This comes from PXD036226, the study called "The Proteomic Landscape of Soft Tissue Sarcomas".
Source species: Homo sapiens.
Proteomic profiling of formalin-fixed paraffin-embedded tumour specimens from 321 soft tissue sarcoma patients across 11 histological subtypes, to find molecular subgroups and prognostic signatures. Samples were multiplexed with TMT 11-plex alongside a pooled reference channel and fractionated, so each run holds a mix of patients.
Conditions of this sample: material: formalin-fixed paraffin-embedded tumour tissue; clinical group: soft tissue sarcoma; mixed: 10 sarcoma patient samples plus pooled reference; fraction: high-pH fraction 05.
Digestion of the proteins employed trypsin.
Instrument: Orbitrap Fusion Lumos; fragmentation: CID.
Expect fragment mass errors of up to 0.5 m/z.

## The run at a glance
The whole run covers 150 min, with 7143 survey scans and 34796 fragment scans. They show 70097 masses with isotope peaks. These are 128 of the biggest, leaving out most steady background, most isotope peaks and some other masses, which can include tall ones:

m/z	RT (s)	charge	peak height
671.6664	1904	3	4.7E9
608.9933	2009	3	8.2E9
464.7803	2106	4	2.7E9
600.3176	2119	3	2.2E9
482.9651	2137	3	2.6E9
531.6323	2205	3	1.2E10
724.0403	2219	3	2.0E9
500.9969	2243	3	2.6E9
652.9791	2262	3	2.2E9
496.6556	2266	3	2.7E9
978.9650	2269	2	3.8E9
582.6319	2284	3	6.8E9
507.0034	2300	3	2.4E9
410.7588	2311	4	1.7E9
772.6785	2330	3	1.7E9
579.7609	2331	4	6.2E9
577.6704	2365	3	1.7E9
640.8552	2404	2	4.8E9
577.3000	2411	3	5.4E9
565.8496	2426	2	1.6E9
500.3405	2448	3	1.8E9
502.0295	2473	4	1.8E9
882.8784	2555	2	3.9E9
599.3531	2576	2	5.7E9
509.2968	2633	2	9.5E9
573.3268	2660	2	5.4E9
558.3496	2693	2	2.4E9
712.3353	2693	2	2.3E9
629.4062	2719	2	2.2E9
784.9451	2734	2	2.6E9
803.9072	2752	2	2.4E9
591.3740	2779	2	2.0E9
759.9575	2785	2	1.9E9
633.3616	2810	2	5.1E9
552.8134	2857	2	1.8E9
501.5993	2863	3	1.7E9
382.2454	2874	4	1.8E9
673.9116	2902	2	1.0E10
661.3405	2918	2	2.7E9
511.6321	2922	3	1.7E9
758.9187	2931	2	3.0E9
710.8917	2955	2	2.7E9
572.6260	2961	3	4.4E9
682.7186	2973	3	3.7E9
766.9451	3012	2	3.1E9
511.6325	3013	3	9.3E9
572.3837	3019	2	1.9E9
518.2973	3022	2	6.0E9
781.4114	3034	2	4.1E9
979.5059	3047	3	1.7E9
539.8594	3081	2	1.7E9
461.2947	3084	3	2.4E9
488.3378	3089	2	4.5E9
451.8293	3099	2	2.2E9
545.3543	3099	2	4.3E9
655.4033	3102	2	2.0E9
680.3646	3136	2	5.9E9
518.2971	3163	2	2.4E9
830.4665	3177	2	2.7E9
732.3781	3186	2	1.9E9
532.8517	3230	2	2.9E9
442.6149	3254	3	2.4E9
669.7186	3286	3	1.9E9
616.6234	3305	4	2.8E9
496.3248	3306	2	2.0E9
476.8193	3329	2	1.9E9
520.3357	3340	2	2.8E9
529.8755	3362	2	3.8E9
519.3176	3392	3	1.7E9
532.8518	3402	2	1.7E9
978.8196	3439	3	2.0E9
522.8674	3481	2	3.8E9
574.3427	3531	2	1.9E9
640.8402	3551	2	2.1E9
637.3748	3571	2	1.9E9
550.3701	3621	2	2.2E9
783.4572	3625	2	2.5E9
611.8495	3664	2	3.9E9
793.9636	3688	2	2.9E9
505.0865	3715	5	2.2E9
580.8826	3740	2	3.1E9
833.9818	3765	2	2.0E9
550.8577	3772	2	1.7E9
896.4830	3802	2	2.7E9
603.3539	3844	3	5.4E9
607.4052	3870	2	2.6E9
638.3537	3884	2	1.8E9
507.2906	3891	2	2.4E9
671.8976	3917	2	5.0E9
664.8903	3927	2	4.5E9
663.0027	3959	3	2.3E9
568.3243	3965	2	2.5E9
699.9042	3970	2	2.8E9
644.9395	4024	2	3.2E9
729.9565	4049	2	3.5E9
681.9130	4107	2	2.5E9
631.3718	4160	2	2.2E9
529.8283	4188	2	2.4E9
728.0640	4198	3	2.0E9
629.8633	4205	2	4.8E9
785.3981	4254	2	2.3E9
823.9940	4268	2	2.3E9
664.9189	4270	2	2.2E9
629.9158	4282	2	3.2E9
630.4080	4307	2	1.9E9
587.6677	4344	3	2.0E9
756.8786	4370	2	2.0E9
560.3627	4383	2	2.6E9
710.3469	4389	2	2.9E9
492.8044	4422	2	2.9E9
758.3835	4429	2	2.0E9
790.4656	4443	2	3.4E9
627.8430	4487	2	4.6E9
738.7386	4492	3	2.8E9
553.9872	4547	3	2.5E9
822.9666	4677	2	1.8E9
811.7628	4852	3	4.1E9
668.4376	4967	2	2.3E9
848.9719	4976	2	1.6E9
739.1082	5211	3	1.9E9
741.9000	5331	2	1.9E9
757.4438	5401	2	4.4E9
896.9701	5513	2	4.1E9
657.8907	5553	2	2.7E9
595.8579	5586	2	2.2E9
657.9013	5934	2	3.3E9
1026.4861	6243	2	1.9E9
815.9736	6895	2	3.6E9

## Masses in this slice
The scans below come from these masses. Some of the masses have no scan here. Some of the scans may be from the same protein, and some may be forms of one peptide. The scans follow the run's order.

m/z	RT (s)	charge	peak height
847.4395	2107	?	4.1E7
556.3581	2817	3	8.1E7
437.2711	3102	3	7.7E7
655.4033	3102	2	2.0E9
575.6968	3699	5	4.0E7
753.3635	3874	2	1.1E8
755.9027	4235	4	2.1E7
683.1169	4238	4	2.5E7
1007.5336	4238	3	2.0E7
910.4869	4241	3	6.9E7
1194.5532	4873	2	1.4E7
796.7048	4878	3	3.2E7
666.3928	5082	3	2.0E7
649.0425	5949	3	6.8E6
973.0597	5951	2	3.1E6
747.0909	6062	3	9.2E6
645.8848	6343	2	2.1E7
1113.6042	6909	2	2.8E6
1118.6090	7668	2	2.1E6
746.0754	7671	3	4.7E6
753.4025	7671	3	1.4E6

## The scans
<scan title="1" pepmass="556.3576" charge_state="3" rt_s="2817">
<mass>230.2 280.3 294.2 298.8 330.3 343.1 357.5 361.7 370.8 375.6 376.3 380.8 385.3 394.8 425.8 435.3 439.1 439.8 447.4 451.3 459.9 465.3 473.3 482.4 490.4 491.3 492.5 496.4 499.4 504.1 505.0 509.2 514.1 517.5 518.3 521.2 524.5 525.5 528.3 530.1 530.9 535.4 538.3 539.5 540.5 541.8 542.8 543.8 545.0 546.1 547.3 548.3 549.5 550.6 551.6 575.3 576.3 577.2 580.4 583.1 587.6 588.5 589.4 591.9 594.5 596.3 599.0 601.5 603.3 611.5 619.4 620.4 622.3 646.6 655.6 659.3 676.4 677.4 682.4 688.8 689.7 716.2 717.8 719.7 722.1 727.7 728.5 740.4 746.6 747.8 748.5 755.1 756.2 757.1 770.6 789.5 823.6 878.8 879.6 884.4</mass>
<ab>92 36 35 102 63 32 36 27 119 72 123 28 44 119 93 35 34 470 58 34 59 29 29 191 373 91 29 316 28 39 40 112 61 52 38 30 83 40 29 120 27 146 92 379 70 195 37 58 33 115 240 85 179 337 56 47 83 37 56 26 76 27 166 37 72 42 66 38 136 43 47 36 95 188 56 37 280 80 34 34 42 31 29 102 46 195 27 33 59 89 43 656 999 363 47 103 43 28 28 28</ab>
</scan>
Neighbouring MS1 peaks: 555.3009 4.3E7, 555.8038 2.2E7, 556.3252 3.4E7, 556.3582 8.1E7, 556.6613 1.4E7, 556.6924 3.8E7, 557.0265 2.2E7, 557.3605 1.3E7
What each peak is:
| m/z | ion |
|---|---|
| 376.3 | y1 +K(tmt) |
| 490.4 | y2 +N |
| 589.4 | y3 +V |
| 676.4 | y4 +S |
| 789.5 | y5 +I |
| 439.8 | b3++ +(tmt)-K(tmt)YQ |
| 496.4 | b4++ +I |
| 539.5 | b5++ +S |
| 646.6 | b7++ +VN |
| 550.6 | p-H2O+++ |
| 491.3 | y2 isotope |
| 677.4 | y4 isotope |
Rank 1: (tmt)-K(tmt)YQISVNK(tmt)
Conf.: very strong, 99%

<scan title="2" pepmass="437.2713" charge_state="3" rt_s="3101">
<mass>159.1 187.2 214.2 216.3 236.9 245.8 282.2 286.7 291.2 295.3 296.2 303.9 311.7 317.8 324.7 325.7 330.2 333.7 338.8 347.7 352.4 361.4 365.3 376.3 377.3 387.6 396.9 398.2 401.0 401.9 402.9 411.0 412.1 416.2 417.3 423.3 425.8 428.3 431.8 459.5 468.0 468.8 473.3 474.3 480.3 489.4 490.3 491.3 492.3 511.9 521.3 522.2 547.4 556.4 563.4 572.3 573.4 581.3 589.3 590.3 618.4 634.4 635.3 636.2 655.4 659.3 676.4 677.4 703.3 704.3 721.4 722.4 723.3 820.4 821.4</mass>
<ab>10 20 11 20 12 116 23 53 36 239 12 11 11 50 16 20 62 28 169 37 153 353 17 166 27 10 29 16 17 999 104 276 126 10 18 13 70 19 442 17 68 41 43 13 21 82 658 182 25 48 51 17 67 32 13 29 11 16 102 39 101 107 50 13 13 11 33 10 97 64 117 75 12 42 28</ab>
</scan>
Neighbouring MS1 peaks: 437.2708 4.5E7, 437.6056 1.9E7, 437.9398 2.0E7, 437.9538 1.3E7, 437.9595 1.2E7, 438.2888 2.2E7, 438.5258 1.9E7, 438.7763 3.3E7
Compared with scan 1, the neutral mass is about 357.26 Da lighter. Shared peaks include scan 1's y1, y2, y3 and y4.
What each peak is:
| m/z | ion |
|---|---|
| 376.3 | y1 +K(tmt) |
| 490.3 | y2 +N |
| 245.8 | y2++ |
| 589.3 | y3 +V |
| 295.3 | y3++ |
| 676.4 | y4 +S |
| 338.8 | y4++ |
| 521.3 | b2 +(tmt)-YQ |
| 634.4 | b3 +I |
| 721.4 | b4 +S |
| 361.4 | b4++ |
| 820.4 | b5 +V |
| 411.0 | b5++ |
| 473.3 | y2-NH3 |
| 572.3 | y3-NH3 |
| 703.3 | b4-H2O |
| 352.4 | b4-H2O++ |
| 401.9 | b5-H2O++ |
| 377.3 | y1 isotope |
| 474.3 | y2-NH3 isotope |
| 491.3 | y2 isotope |
| 522.2 | b2 isotope |
| 573.4 | y3-NH3 isotope |
| 590.3 | y3 isotope |
| 635.3 | b3 isotope |
| 677.4 | y4 isotope |
| 821.4 | b5 isotope |
Rank 1: (tmt)-YQISVNK(tmt)
Conf.: very strong, 99%

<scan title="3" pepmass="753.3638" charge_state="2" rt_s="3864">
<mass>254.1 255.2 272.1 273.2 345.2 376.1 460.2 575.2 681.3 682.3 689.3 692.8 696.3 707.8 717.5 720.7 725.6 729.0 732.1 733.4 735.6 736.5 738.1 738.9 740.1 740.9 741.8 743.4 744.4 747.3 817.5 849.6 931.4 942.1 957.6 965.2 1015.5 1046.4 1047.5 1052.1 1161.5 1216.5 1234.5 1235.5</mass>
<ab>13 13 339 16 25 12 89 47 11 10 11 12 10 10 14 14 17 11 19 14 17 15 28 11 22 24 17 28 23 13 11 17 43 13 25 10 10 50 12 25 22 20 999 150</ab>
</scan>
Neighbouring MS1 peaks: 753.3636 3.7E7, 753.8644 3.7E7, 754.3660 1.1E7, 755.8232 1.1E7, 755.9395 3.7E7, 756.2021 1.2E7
What each peak is:
| m/z | ion |
|---|---|
| 272.1 | y2 +PR |
| 1046.4 | y9 |
| 1161.5 | y10 +N(deam) |
| 345.2 | b1 +(tmt)-D |
| 460.2 | b2 +N(deam) |
| 1234.5 | b9 |
| 1047.5 | y9 isotope |
| 1235.5 | b9 isotope |
Rank 1: (tmt)-DN(deam)DGWLTSDPR
Conf.: strong, 90%

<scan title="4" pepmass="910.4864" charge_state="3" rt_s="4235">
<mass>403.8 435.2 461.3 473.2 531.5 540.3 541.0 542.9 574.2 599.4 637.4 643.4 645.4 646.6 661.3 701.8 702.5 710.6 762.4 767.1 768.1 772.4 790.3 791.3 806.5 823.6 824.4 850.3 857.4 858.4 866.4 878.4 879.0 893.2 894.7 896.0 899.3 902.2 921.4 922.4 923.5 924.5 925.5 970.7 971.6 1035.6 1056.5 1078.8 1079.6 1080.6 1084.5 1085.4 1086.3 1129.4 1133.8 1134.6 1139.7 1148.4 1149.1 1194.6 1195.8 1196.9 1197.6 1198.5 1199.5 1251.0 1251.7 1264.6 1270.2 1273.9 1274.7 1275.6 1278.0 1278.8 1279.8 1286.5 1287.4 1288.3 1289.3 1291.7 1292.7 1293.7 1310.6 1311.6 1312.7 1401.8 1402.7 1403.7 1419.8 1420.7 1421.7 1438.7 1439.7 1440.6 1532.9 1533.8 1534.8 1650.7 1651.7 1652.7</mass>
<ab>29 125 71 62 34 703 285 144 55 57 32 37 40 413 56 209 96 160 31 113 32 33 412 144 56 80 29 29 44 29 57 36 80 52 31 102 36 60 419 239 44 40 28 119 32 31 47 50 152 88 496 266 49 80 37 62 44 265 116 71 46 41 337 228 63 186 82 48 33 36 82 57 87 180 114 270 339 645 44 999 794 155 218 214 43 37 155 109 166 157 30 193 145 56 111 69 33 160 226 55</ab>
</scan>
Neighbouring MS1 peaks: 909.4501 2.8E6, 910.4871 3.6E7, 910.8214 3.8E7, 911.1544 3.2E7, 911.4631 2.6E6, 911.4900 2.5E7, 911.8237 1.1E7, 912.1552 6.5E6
What each peak is: nothing assigned
Rank 1: none found

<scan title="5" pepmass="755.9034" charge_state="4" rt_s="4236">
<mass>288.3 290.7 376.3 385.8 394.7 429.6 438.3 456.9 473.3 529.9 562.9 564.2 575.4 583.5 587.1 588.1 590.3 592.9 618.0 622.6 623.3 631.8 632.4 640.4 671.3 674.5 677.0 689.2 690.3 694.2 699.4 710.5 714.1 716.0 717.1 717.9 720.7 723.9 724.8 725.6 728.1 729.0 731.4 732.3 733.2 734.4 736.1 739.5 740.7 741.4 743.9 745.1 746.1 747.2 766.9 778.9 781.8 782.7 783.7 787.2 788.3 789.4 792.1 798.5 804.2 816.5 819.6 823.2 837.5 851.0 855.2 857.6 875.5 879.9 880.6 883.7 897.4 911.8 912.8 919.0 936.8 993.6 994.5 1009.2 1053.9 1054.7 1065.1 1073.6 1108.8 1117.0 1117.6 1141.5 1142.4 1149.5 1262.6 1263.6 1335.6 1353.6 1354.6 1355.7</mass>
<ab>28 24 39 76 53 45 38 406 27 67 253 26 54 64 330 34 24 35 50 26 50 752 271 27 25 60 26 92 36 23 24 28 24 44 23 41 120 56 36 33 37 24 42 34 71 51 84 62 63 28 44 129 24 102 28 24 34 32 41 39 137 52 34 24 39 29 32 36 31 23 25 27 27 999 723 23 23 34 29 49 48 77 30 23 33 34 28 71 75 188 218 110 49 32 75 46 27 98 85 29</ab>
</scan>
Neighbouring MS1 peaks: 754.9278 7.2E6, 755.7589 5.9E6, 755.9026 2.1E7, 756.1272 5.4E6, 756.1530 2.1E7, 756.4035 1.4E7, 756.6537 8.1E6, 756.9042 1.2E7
What each peak is:
| m/z | ion |
|---|---|
| 879.9 | y13++ |
| 587.1 | y13+++ |
| 1117.0 | y17++ |
| 745.1 | y17+++ |
| 689.2 | b4 |
| 788.3 | b5 +V |
| 875.5 | b6 +S |
| 1149.5 | b8 +C(cam)N |
| 1262.6 | b9 +I |
| 631.8 | b9++ |
| 720.7 | b11-H2O++ |
| 690.3 | b4 isotope |
| 789.4 | b5 isotope |
| 1263.6 | b9 isotope |
Rank 1: (tmt)-TPC(cam)TVSC(cam)NIPVVSGK(tmt)E(me)C(cam)EEIIR
Conf.: weak, 40%
Other possibilities: (tmt)-TPC(cam)TVSC(cam)NIPVVSGK(tmt)EC(cam)E(me)EIIR, very weak, 30%; (tmt)-TPC(cam)TVSC(cam)NIPVVSGK(tmt)EC(cam)EE(me)IIR, very weak, 15%

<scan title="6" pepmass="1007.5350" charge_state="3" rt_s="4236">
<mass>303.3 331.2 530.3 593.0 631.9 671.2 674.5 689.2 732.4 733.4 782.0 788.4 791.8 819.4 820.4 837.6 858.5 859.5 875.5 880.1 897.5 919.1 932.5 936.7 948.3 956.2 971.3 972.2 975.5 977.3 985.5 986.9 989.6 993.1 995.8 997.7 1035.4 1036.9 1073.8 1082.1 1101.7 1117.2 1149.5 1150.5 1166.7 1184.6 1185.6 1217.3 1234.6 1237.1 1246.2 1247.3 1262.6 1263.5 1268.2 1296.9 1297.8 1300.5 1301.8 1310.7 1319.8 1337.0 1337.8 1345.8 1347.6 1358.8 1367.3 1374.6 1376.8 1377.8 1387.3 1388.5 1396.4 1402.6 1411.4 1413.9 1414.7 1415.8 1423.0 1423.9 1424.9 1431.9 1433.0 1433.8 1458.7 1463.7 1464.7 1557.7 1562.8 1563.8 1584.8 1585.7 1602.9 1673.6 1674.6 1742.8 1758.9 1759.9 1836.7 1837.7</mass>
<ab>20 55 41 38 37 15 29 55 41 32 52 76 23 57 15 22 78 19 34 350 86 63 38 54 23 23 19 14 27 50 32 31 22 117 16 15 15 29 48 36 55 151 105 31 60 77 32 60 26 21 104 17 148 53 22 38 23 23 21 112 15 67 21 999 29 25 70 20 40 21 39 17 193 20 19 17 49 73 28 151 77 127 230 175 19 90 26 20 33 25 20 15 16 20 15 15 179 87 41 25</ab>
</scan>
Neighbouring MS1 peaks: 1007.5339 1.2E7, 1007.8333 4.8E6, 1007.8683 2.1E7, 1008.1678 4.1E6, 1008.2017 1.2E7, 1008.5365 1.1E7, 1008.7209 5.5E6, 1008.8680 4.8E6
What each peak is:
| m/z | ion |
|---|---|
| 530.3 | y4 |
| 819.4 | y6 +C(cam)E |
| 1376.8 | y9 +GK(tmt)E(me) |
| 1463.7 | y10 +S |
| 732.4 | y10++ |
| 1562.8 | y11 +V |
| 782.0 | y11++ |
| 1758.9 | y13 +PV |
| 880.1 | y13++ |
| 936.7 | y14++ +I |
| 1073.8 | y16++ +C(cam)N |
| 1117.2 | y17++ +S |
| 1166.7 | y18++ +V |
| 1217.3 | y19++ +T |
| 1345.8 | y21++ +PC(cam) |
| 897.5 | y21+++ |
| 331.2 | b1 +(tmt)-T |
| 689.2 | b4 +PC(cam)T |
| 788.4 | b5 +V |
| 875.5 | b6 +S |
| 1035.4 | b7 +C(cam) |
| 1149.5 | b8 +N |
| 1262.6 | b9 +I |
| 1458.7 | b11 +PV |
| 1557.7 | b12 +V |
| 1101.7 | b16++ |
| 1246.2 | b18++ +C(cam)E |
| 1310.7 | b19++ +E |
| 1367.3 | b20++ +I |
| 1423.9 | b21++ +I |
| 1234.6 | a9 |
| 820.4 | y6 isotope |
| 1150.5 | b8 isotope |
| 1263.5 | b9 isotope |
| 1377.8 | y9 isotope |
| 1464.7 | y10 isotope |
| 1563.8 | y11 isotope |
| 1759.9 | y13 isotope |
Rank 1: (tmt)-TPC(cam)TVSC(cam)NIPVVSGK(tmt)E(me)C(cam)EEIIR
Conf.: moderate, 75%

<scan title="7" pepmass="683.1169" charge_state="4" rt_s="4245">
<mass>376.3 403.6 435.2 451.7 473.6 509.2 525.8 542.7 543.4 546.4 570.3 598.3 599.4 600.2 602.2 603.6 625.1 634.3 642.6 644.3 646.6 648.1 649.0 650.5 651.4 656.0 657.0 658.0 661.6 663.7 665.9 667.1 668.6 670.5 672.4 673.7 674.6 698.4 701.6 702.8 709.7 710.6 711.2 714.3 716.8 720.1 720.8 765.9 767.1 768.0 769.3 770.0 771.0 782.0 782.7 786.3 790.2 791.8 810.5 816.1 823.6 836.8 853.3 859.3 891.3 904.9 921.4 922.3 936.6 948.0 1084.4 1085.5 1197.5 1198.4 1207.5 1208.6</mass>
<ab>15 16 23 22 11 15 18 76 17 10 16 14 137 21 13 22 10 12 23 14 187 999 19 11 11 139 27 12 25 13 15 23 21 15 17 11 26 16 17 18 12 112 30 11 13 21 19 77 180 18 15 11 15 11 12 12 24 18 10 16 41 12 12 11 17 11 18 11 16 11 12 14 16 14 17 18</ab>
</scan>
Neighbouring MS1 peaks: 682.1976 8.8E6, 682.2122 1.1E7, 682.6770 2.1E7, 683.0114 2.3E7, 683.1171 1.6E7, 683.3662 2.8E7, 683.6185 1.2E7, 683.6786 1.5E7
What each peak is: nothing assigned
Rank 1: no confident match

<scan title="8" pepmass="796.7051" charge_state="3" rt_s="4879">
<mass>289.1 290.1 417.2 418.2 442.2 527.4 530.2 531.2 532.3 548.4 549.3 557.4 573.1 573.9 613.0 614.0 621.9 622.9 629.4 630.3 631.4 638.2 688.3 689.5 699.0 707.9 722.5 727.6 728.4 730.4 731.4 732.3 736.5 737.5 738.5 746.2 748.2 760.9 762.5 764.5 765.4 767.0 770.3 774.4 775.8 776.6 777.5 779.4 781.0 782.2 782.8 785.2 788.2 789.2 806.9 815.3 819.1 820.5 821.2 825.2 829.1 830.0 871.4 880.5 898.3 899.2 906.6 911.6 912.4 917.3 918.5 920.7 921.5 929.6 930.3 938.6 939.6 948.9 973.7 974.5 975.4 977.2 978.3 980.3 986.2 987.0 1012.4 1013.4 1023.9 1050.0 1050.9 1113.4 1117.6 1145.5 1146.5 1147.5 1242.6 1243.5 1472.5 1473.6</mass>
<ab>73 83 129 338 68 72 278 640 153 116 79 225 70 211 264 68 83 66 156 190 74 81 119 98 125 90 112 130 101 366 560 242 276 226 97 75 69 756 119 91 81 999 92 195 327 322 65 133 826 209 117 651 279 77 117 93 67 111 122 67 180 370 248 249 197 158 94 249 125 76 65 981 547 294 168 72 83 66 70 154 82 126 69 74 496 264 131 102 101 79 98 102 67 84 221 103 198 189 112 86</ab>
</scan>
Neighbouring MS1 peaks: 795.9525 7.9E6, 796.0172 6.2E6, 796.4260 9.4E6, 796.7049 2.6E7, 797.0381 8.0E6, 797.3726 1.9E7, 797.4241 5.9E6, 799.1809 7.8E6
What each peak is:
| m/z | ion |
|---|---|
| 290.1 | y2 +N(deam)R |
| 418.2 | y3 +Q |
| 531.2 | y4 +I |
| 630.3 | y5 +V |
| 731.4 | y6 +T |
| 917.3 | y7 +W |
| 974.5 | y8 +G |
| 1146.5 | y10 +N(deam)G |
| 573.9 | y10++ |
| 638.2 | y11++ +E |
| 746.2 | y13++ +NT |
| 948.9 | y16++ +C(cam)DM |
| 898.3 | b5 |
| 1012.4 | b6 +N |
| 1113.4 | b7 +T |
| 1242.6 | b8 +E |
| 707.9 | b10++ +N(deam)G |
| 736.5 | b11++ +G |
| 929.6 | b14++ +WTV |
| 986.2 | b15++ +I |
| 1050.0 | b16++ +Q |
| 699.0 | b10-H2O++ |
| 820.5 | b12-H2O++ |
| 920.7 | b14-H2O++ |
| 532.3 | y4 isotope |
| 631.4 | y5 isotope |
| 732.3 | y6 isotope |
| 975.4 | y8 isotope |
| 1013.4 | b6 isotope |
| 1147.5 | y10 isotope |
| 1243.5 | b8 isotope |
Rank 1: (tmt)-VYC(cam)DMNTEN(deam)GGWTVIQN(deam)R
Conf.: moderate, 70%
Other possibilities: (tmt)-VYC(cam)DMNTEN(deam)GGWTVIQ(deam)NR, very weak, 20%

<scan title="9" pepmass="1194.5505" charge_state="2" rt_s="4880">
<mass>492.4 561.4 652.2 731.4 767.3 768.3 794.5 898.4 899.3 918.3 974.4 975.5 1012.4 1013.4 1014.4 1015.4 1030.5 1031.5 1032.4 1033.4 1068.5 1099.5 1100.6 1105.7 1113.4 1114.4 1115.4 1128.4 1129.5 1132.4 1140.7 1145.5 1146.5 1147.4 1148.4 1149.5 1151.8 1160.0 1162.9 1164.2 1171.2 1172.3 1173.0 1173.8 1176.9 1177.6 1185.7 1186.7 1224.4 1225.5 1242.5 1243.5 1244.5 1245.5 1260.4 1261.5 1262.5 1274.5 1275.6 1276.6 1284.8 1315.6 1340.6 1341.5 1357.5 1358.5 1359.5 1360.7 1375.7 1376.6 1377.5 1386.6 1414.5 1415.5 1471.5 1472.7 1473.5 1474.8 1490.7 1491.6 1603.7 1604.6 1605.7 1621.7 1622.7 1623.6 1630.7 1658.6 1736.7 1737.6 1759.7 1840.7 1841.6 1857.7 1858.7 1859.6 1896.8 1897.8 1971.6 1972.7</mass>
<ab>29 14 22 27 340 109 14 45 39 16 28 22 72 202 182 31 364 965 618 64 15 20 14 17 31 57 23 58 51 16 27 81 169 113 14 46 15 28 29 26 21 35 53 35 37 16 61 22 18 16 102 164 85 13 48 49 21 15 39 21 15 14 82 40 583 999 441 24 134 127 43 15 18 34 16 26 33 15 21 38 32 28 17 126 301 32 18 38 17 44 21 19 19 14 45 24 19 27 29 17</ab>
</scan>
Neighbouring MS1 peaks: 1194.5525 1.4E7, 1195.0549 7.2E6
What each peak is:
| m/z | ion |
|---|---|
| 1030.5 | y9 |
| 1145.5 | y10 +N(deam) |
| 1375.7 | y12 +TE |
| 1490.7 | y13 +N(deam) |
| 1621.7 | y14 +M |
| 492.4 | b2 +(tmt)-VY |
| 652.2 | b3 +C(cam) |
| 767.3 | b4 +D |
| 1013.4 | b6 +MN(deam) |
| 1114.4 | b7 +T |
| 1243.5 | b8 +E |
| 1358.5 | b9 +N(deam) |
| 1415.5 | b10 +G |
| 1658.6 | b12 +GW |
| 1759.7 | b13 +T |
| 1858.7 | b14 +V |
| 1128.4 | y10-NH3 |
| 1473.5 | y13-NH3 |
| 1603.7 | y14-H2O |
| 1340.6 | b9-H2O |
| 1840.7 | b14-H2O |
| 768.3 | b4 isotope |
| 1115.4 | b7 isotope |
| 1129.5 | y10-NH3 isotope |
| 1244.5 | b8 isotope |
| 1359.5 | b9 isotope |
| 1376.6 | y12 isotope |
| 1841.6 | b14-H2O isotope |
| 1859.6 | b14 isotope |
Rank 1: (tmt)-VYC(cam)DMN(deam)TEN(deam)GGWTVIQNR
Conf.: weak, 45%

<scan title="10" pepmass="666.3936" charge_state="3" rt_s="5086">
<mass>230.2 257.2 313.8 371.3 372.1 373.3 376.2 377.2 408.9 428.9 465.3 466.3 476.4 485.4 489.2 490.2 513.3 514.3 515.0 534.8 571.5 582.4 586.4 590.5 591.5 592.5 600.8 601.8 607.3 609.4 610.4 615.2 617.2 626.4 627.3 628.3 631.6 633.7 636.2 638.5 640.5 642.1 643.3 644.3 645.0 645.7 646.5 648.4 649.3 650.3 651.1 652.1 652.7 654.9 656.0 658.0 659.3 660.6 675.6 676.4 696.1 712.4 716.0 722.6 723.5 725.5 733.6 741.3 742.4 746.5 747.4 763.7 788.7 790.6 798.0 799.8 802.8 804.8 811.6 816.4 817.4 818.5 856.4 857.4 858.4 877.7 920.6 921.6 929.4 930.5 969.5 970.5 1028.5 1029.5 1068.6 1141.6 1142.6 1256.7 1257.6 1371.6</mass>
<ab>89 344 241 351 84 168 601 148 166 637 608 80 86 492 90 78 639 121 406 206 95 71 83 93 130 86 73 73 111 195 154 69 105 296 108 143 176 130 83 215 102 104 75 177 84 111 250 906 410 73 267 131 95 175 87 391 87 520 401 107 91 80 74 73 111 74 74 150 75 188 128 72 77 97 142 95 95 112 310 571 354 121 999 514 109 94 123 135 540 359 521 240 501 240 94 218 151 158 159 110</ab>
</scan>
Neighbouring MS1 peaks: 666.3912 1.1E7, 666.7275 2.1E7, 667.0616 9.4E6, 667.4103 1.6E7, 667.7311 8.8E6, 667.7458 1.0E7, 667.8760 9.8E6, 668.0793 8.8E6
What each peak is:
| m/z | ion |
|---|---|
| 376.2 | y1 +K(tmt) |
| 513.3 | y2 +H |
| 257.2 | y2++ |
| 626.4 | y3 +I |
| 313.8 | y3++ |
| 741.3 | y4 +D |
| 371.3 | y4++ |
| 856.4 | y5 +N(deam) |
| 428.9 | y5++ |
| 969.5 | y6 +L |
| 485.4 | y6++ |
| 1068.6 | y7 +V |
| 534.8 | y7++ |
| 591.5 | y8++ +L |
| 675.6 | y10++ +PA |
| 489.2 | y11+++ +D |
| 648.4 | b4 |
| 816.4 | b6 +PA |
| 929.4 | b7 +L |
| 465.3 | b7++ |
| 1028.5 | b8 +V |
| 515.0 | b8++ |
| 1141.6 | b9 +L |
| 571.5 | b9++ |
| 1256.7 | b10 +N(deam) |
| 1371.6 | b11 +D |
| 811.6 | b13++ +IH |
| 609.4 | y3-NH3 |
| 582.4 | y8-H2O++ |
| 660.6 | p-H2O+++ |
| 514.3 | y2 isotope |
| 627.3 | y3 isotope |
| 649.3 | b4 isotope |
| 742.4 | y4 isotope |
| 817.4 | b6 isotope |
| 857.4 | y5 isotope |
| 930.5 | b7 isotope |
| 970.5 | y6 isotope |
| 1029.5 | b8 isotope |
| 1142.6 | b9 isotope |
Rank 1: (tmt)-FVGDPALVLN(deam)DIHK(tmt)
Conf.: very strong, 98%

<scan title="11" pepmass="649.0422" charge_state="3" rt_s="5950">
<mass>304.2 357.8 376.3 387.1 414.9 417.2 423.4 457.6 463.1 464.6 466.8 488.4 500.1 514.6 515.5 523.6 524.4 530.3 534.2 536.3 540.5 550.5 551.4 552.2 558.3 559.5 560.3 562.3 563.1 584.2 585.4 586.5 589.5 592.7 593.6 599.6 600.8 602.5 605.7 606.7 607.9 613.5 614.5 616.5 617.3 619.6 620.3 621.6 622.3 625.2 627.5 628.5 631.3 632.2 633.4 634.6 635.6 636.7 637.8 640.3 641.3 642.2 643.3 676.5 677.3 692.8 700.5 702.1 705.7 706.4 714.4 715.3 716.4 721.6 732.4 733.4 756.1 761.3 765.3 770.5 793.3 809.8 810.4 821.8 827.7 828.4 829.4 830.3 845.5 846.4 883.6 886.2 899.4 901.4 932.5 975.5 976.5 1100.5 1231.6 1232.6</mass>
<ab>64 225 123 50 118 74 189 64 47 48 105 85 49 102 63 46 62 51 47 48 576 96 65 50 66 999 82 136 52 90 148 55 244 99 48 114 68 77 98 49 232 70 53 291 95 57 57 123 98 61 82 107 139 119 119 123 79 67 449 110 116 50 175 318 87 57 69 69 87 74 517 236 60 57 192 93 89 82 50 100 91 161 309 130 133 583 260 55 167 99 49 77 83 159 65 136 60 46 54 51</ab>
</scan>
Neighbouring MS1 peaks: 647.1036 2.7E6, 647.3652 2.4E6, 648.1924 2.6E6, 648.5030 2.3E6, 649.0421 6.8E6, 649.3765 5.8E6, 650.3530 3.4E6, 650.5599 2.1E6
What each peak is:
| m/z | ion |
|---|---|
| 304.2 | y2 +ER |
| 417.2 | y3 +L |
| 530.3 | y4 +L |
| 617.3 | y5 +S |
| 714.4 | y6 +P |
| 828.4 | y7 +N |
| 414.9 | y7++ |
| 899.4 | y8 +A |
| 1100.5 | y10 +SN |
| 585.4 | b3 +(tmt)-ELL |
| 732.4 | b4 +F |
| 845.5 | b5 +L |
| 932.5 | b6 +S |
| 559.5 | b8++ +NA |
| 1231.6 | b9 +N |
| 616.5 | b9++ |
| 886.2 | b14++ |
| 756.1 | b12-H2O++ |
| 643.3 | p-H2O+++ |
| 586.5 | b3 isotope |
| 715.3 | y6 isotope |
| 733.4 | b4 isotope |
| 829.4 | y7 isotope |
| 846.4 | b5 isotope |
| 1232.6 | b9 isotope |
Rank 1: (tmt)-ELLFLSNANPSLLER
Conf.: very strong, 99%

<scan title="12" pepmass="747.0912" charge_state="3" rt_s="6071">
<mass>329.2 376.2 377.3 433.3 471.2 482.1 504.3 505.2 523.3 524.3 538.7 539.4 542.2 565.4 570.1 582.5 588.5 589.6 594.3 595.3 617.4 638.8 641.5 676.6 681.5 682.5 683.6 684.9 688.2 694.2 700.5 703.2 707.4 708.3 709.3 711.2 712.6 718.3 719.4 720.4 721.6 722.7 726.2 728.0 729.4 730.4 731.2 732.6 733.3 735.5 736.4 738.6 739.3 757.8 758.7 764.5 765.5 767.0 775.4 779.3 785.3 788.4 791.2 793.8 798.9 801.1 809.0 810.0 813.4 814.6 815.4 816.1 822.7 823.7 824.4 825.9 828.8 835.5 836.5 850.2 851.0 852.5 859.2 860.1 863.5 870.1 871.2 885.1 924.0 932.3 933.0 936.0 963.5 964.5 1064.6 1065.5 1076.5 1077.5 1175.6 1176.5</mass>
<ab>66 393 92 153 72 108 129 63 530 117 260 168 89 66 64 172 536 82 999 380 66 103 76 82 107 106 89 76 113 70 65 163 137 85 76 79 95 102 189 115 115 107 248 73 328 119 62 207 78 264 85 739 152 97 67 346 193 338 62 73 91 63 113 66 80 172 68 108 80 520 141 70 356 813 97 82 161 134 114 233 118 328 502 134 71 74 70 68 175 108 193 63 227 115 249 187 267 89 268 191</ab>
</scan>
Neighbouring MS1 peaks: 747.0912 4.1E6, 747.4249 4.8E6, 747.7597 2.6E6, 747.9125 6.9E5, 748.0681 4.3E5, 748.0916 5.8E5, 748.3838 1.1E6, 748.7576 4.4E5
What each peak is:
| m/z | ion |
|---|---|
| 376.2 | y1 +K(tmt) |
| 523.3 | y2 +F |
| 594.3 | y3 +A |
| 707.4 | y4 +I |
| 764.5 | y5 +G |
| 835.5 | y6 +A |
| 1064.6 | y8 +NN(deam) |
| 582.5 | y9++ +V |
| 638.8 | y10++ +L |
| 963.5 | b7 |
| 1076.5 | b8 +L |
| 538.7 | b8++ |
| 1175.6 | b9 +V |
| 588.5 | b9++ |
| 738.6 | b12++ +NN(deam)A |
| 767.0 | b13++ +G |
| 823.7 | b14++ +I |
| 729.4 | b12-H2O++ |
| 814.6 | b14-H2O++ |
| 859.2 | b15++ or y15++ |
| 377.3 | y1 isotope |
| 524.3 | y2 isotope |
| 595.3 | y3 isotope |
| 765.5 | y5 isotope |
| 964.5 | b7 isotope |
| 1065.5 | y8 isotope |
| 1077.5 | b8 isotope |
| 1176.5 | b9 isotope |
Rank 1: (tmt)-EYGGLDVLVNN(deam)AGIAFK(tmt)
Conf.: weak, 50%
Other possibilities: (tmt)-EYGGLDVLVN(deam)NAGIAFK(tmt), weak, 50%

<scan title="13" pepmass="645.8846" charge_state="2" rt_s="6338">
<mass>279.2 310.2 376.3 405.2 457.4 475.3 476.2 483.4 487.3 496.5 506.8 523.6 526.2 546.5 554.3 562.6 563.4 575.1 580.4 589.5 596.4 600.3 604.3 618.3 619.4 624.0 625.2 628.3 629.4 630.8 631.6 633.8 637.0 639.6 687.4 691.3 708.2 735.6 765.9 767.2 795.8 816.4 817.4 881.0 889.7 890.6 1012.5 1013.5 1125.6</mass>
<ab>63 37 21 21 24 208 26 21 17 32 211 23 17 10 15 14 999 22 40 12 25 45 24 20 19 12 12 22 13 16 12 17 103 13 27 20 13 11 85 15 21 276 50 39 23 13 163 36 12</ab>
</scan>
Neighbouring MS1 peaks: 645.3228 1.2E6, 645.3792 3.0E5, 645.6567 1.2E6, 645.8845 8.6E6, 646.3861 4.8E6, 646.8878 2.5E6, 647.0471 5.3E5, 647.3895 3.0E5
What each peak is:
| m/z | ion |
|---|---|
| 279.2 | y2 +LF |
| 475.3 | y4 +PV |
| 604.3 | y5 +E |
| 691.3 | y6 +S |
| 600.3 | b4 |
| 687.4 | b5 +S |
| 816.4 | b6 +E |
| 1012.5 | b8 +PV |
| 1125.6 | b9 +L |
| 637.0 | p-H2O++ |
| 476.2 | y4 isotope |
| 817.4 | b6 isotope |
| 1013.5 | b8 isotope |
Rank 1: (tmt)-SAVLSEPVLF
Conf.: very strong, 99%

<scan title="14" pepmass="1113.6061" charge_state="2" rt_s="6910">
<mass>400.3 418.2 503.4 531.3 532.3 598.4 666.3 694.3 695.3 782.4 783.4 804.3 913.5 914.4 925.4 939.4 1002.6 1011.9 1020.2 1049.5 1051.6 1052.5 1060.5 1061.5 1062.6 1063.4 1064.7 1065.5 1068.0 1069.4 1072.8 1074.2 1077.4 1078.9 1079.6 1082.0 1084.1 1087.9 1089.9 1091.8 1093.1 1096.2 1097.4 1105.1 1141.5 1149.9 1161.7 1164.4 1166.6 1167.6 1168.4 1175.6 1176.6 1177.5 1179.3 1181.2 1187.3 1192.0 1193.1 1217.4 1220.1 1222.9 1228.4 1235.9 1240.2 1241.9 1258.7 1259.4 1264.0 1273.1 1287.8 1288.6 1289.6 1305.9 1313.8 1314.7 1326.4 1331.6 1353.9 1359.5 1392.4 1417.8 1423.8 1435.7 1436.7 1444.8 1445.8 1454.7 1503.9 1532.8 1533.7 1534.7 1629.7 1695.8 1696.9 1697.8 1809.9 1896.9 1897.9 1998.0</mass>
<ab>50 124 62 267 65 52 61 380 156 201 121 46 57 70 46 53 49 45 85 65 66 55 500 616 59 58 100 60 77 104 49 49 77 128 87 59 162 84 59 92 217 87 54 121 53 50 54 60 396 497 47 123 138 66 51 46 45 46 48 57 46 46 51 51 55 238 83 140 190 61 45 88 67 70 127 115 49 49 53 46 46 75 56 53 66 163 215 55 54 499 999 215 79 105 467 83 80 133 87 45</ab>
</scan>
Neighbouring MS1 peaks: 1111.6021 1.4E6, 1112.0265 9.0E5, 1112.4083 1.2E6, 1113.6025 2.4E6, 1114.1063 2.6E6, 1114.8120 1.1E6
What each peak is:
| m/z | ion |
|---|---|
| 598.4 | y5 |
| 782.4 | y7 +PS |
| 913.5 | y8 +M |
| 1060.5 | y9 +F |
| 1175.6 | y10 +D |
| 1288.6 | y11 +L |
| 1435.7 | y12 +F |
| 1532.8 | y13 +P |
| 1695.8 | y14 +Y |
| 418.2 | b2 +(tmt)-TS |
| 531.3 | b3 +I |
| 694.3 | b4 +Y |
| 1051.6 | b7 +PFL |
| 1166.6 | b8 +D |
| 1313.8 | b9 +F |
| 1444.8 | b10 +M |
| 1417.8 | y12-H2O |
| 400.3 | b2-H2O |
| 503.4 | a3 |
| 666.3 | a4 |
| 532.3 | b3 isotope |
| 695.3 | b4 isotope |
| 783.4 | y7 isotope |
| 1052.5 | b7 isotope |
| 1289.6 | y11 isotope |
| 1314.7 | b9 isotope |
Rank 1: (tmt)-TSIYPFLDFMPSPQVVR
Conf.: very strong, 99%

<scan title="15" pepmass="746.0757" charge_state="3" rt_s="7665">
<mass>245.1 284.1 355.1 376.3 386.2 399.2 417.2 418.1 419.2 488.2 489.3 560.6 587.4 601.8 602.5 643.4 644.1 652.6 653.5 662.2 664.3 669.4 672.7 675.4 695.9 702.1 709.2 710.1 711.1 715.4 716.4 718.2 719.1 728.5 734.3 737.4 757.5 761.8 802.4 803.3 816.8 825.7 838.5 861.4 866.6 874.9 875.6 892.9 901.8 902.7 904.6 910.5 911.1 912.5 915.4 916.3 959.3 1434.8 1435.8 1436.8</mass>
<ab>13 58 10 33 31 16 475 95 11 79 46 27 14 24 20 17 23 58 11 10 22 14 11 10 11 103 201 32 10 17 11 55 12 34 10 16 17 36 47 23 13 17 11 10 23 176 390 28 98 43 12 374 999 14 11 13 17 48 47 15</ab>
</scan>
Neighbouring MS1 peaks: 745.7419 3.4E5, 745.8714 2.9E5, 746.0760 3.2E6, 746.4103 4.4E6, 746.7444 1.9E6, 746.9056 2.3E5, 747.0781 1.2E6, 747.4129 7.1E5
What each peak is:
| m/z | ion |
|---|---|
| 417.2 | y4 |
| 488.2 | y5 +A |
| 802.4 | y8 +SQV |
| 1434.8 | b11 |
| 718.2 | b11++ |
| 761.8 | b12++ +S |
| 874.9 | b14++ +QV |
| 910.5 | b15++ +A |
| 601.8 | b9-H2O++ |
| 652.6 | b10-H2O++ |
| 709.2 | b11-H2O++ |
| 901.8 | b15-H2O++ |
| 418.1 | y4 isotope |
| 803.3 | y8 isotope |
| 1435.8 | b11 isotope |
Rank 1: (tmt)-LLSTLFNTTTISQVAPGED
Conf.: strong, 90%

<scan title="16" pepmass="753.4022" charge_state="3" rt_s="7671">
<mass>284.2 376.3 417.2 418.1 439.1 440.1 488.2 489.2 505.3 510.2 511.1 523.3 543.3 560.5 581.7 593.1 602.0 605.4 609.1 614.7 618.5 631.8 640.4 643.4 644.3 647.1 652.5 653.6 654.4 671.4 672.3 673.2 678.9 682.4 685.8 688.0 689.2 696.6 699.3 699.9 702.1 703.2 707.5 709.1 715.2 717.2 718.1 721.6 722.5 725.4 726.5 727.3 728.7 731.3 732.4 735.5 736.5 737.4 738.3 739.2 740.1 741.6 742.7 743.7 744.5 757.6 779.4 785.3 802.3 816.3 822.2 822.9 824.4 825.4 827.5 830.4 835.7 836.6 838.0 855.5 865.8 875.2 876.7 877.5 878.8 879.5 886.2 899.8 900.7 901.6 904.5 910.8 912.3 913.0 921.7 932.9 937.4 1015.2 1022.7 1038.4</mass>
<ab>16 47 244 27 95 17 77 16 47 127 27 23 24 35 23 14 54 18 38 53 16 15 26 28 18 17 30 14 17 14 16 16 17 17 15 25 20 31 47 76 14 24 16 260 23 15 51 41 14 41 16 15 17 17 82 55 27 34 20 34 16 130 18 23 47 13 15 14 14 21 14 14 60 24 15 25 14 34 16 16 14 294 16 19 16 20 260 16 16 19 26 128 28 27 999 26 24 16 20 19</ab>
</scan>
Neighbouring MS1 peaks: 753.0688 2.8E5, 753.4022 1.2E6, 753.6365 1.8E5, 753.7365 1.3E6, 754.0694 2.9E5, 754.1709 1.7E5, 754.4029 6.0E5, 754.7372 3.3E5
What each peak is:
| m/z | ion |
|---|---|
| 439.1 | y4 |
| 510.2 | y5 +A |
| 737.4 | y7 +QV |
| 824.4 | y8 +S |
| 937.4 | y9 +I |
| 543.3 | b3 +(tmt)-LLS |
| 904.5 | b6 +TLF |
| 875.2 | b14++ |
| 910.8 | b15++ +A |
| 709.1 | b11-H2O++ |
| 440.1 | y4 isotope |
| 511.1 | y5 isotope |
| 738.3 | y7 isotope |
| 825.4 | y8 isotope |
Rank 1: (tmt)-LLSTLFNTTTISQVAPGED and a sodium ion in place of a proton (+21.982 Da), position not fixed by the fragments
Conf.: weak, 40%

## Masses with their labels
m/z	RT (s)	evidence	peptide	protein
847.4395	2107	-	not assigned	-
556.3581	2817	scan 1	(tmt)-K(tmt)YQISVNK(tmt)	FGB
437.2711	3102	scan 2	(tmt)-YQISVNK(tmt)	FGB
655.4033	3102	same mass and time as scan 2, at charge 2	(tmt)-YQISVNK(tmt)	FGB
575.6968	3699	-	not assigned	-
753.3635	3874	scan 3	(tmt)-DN(deam)DGWLTSDPR	FGB
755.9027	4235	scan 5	(tmt)-TPC(cam)TVSC(cam)NIPVVSGK(tmt)E(me)C(cam)EEIIR (site uncertain)	FGB
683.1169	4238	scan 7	not assigned	-
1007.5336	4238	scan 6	(tmt)-TPC(cam)TVSC(cam)NIPVVSGK(tmt)E(me)C(cam)EEIIR (uncertain)	FGB, if the peptide is right
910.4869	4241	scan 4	not assigned	-
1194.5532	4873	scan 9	(tmt)-VYC(cam)DMN(deam)TEN(deam)GGWTVIQNR (only a guess)	FGB, if the peptide is right
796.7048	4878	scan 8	(tmt)-VYC(cam)DMNTEN(deam)GGWTVIQN(deam)R (site uncertain)	FGB
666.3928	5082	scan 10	(tmt)-FVGDPALVLN(deam)DIHK(tmt)	DAG1
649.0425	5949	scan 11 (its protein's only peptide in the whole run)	(tmt)-ELLFLSNANPSLLER	DAP3 (rests on one peptide)
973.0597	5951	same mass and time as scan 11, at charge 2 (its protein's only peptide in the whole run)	(tmt)-ELLFLSNANPSLLER	DAP3 (rests on one peptide)
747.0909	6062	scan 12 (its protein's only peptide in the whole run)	(tmt)-EYGGLDVLVNN(deam)AGIAFK(tmt) (site uncertain)	CBR1 (rests on one peptide)
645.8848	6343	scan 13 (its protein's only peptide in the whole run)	(tmt)-SAVLSEPVLF	FAHD1 (rests on one peptide)
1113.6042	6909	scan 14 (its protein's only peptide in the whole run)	(tmt)-TSIYPFLDFMPSPQVVR	BTD (rests on one peptide)
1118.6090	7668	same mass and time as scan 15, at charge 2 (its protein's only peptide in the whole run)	(tmt)-LLSTLFNTTTISQVAPGED	H2AB1 (or a close relative) (rests on one peptide)
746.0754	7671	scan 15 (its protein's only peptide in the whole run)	(tmt)-LLSTLFNTTTISQVAPGED	H2AB1 (or a close relative) (rests on one peptide)
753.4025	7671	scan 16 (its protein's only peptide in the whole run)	(tmt)-LLSTLFNTTTISQVAPGED plus a sodium ion in place of a proton (+21.982 Da), site not determined (only a guess)	H2AB1 (or a close relative), if the peptide is right (rests on one peptide)

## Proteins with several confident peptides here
- Scans 1, 2, 3, 5 and 8: 5 peptides of Fibrinogen beta chain (FGB, P02675). These scans cover residues 225-246, 268-285, 367-374 and 411-421 of its 491 residues. Scans 6 and 9 may belong here too.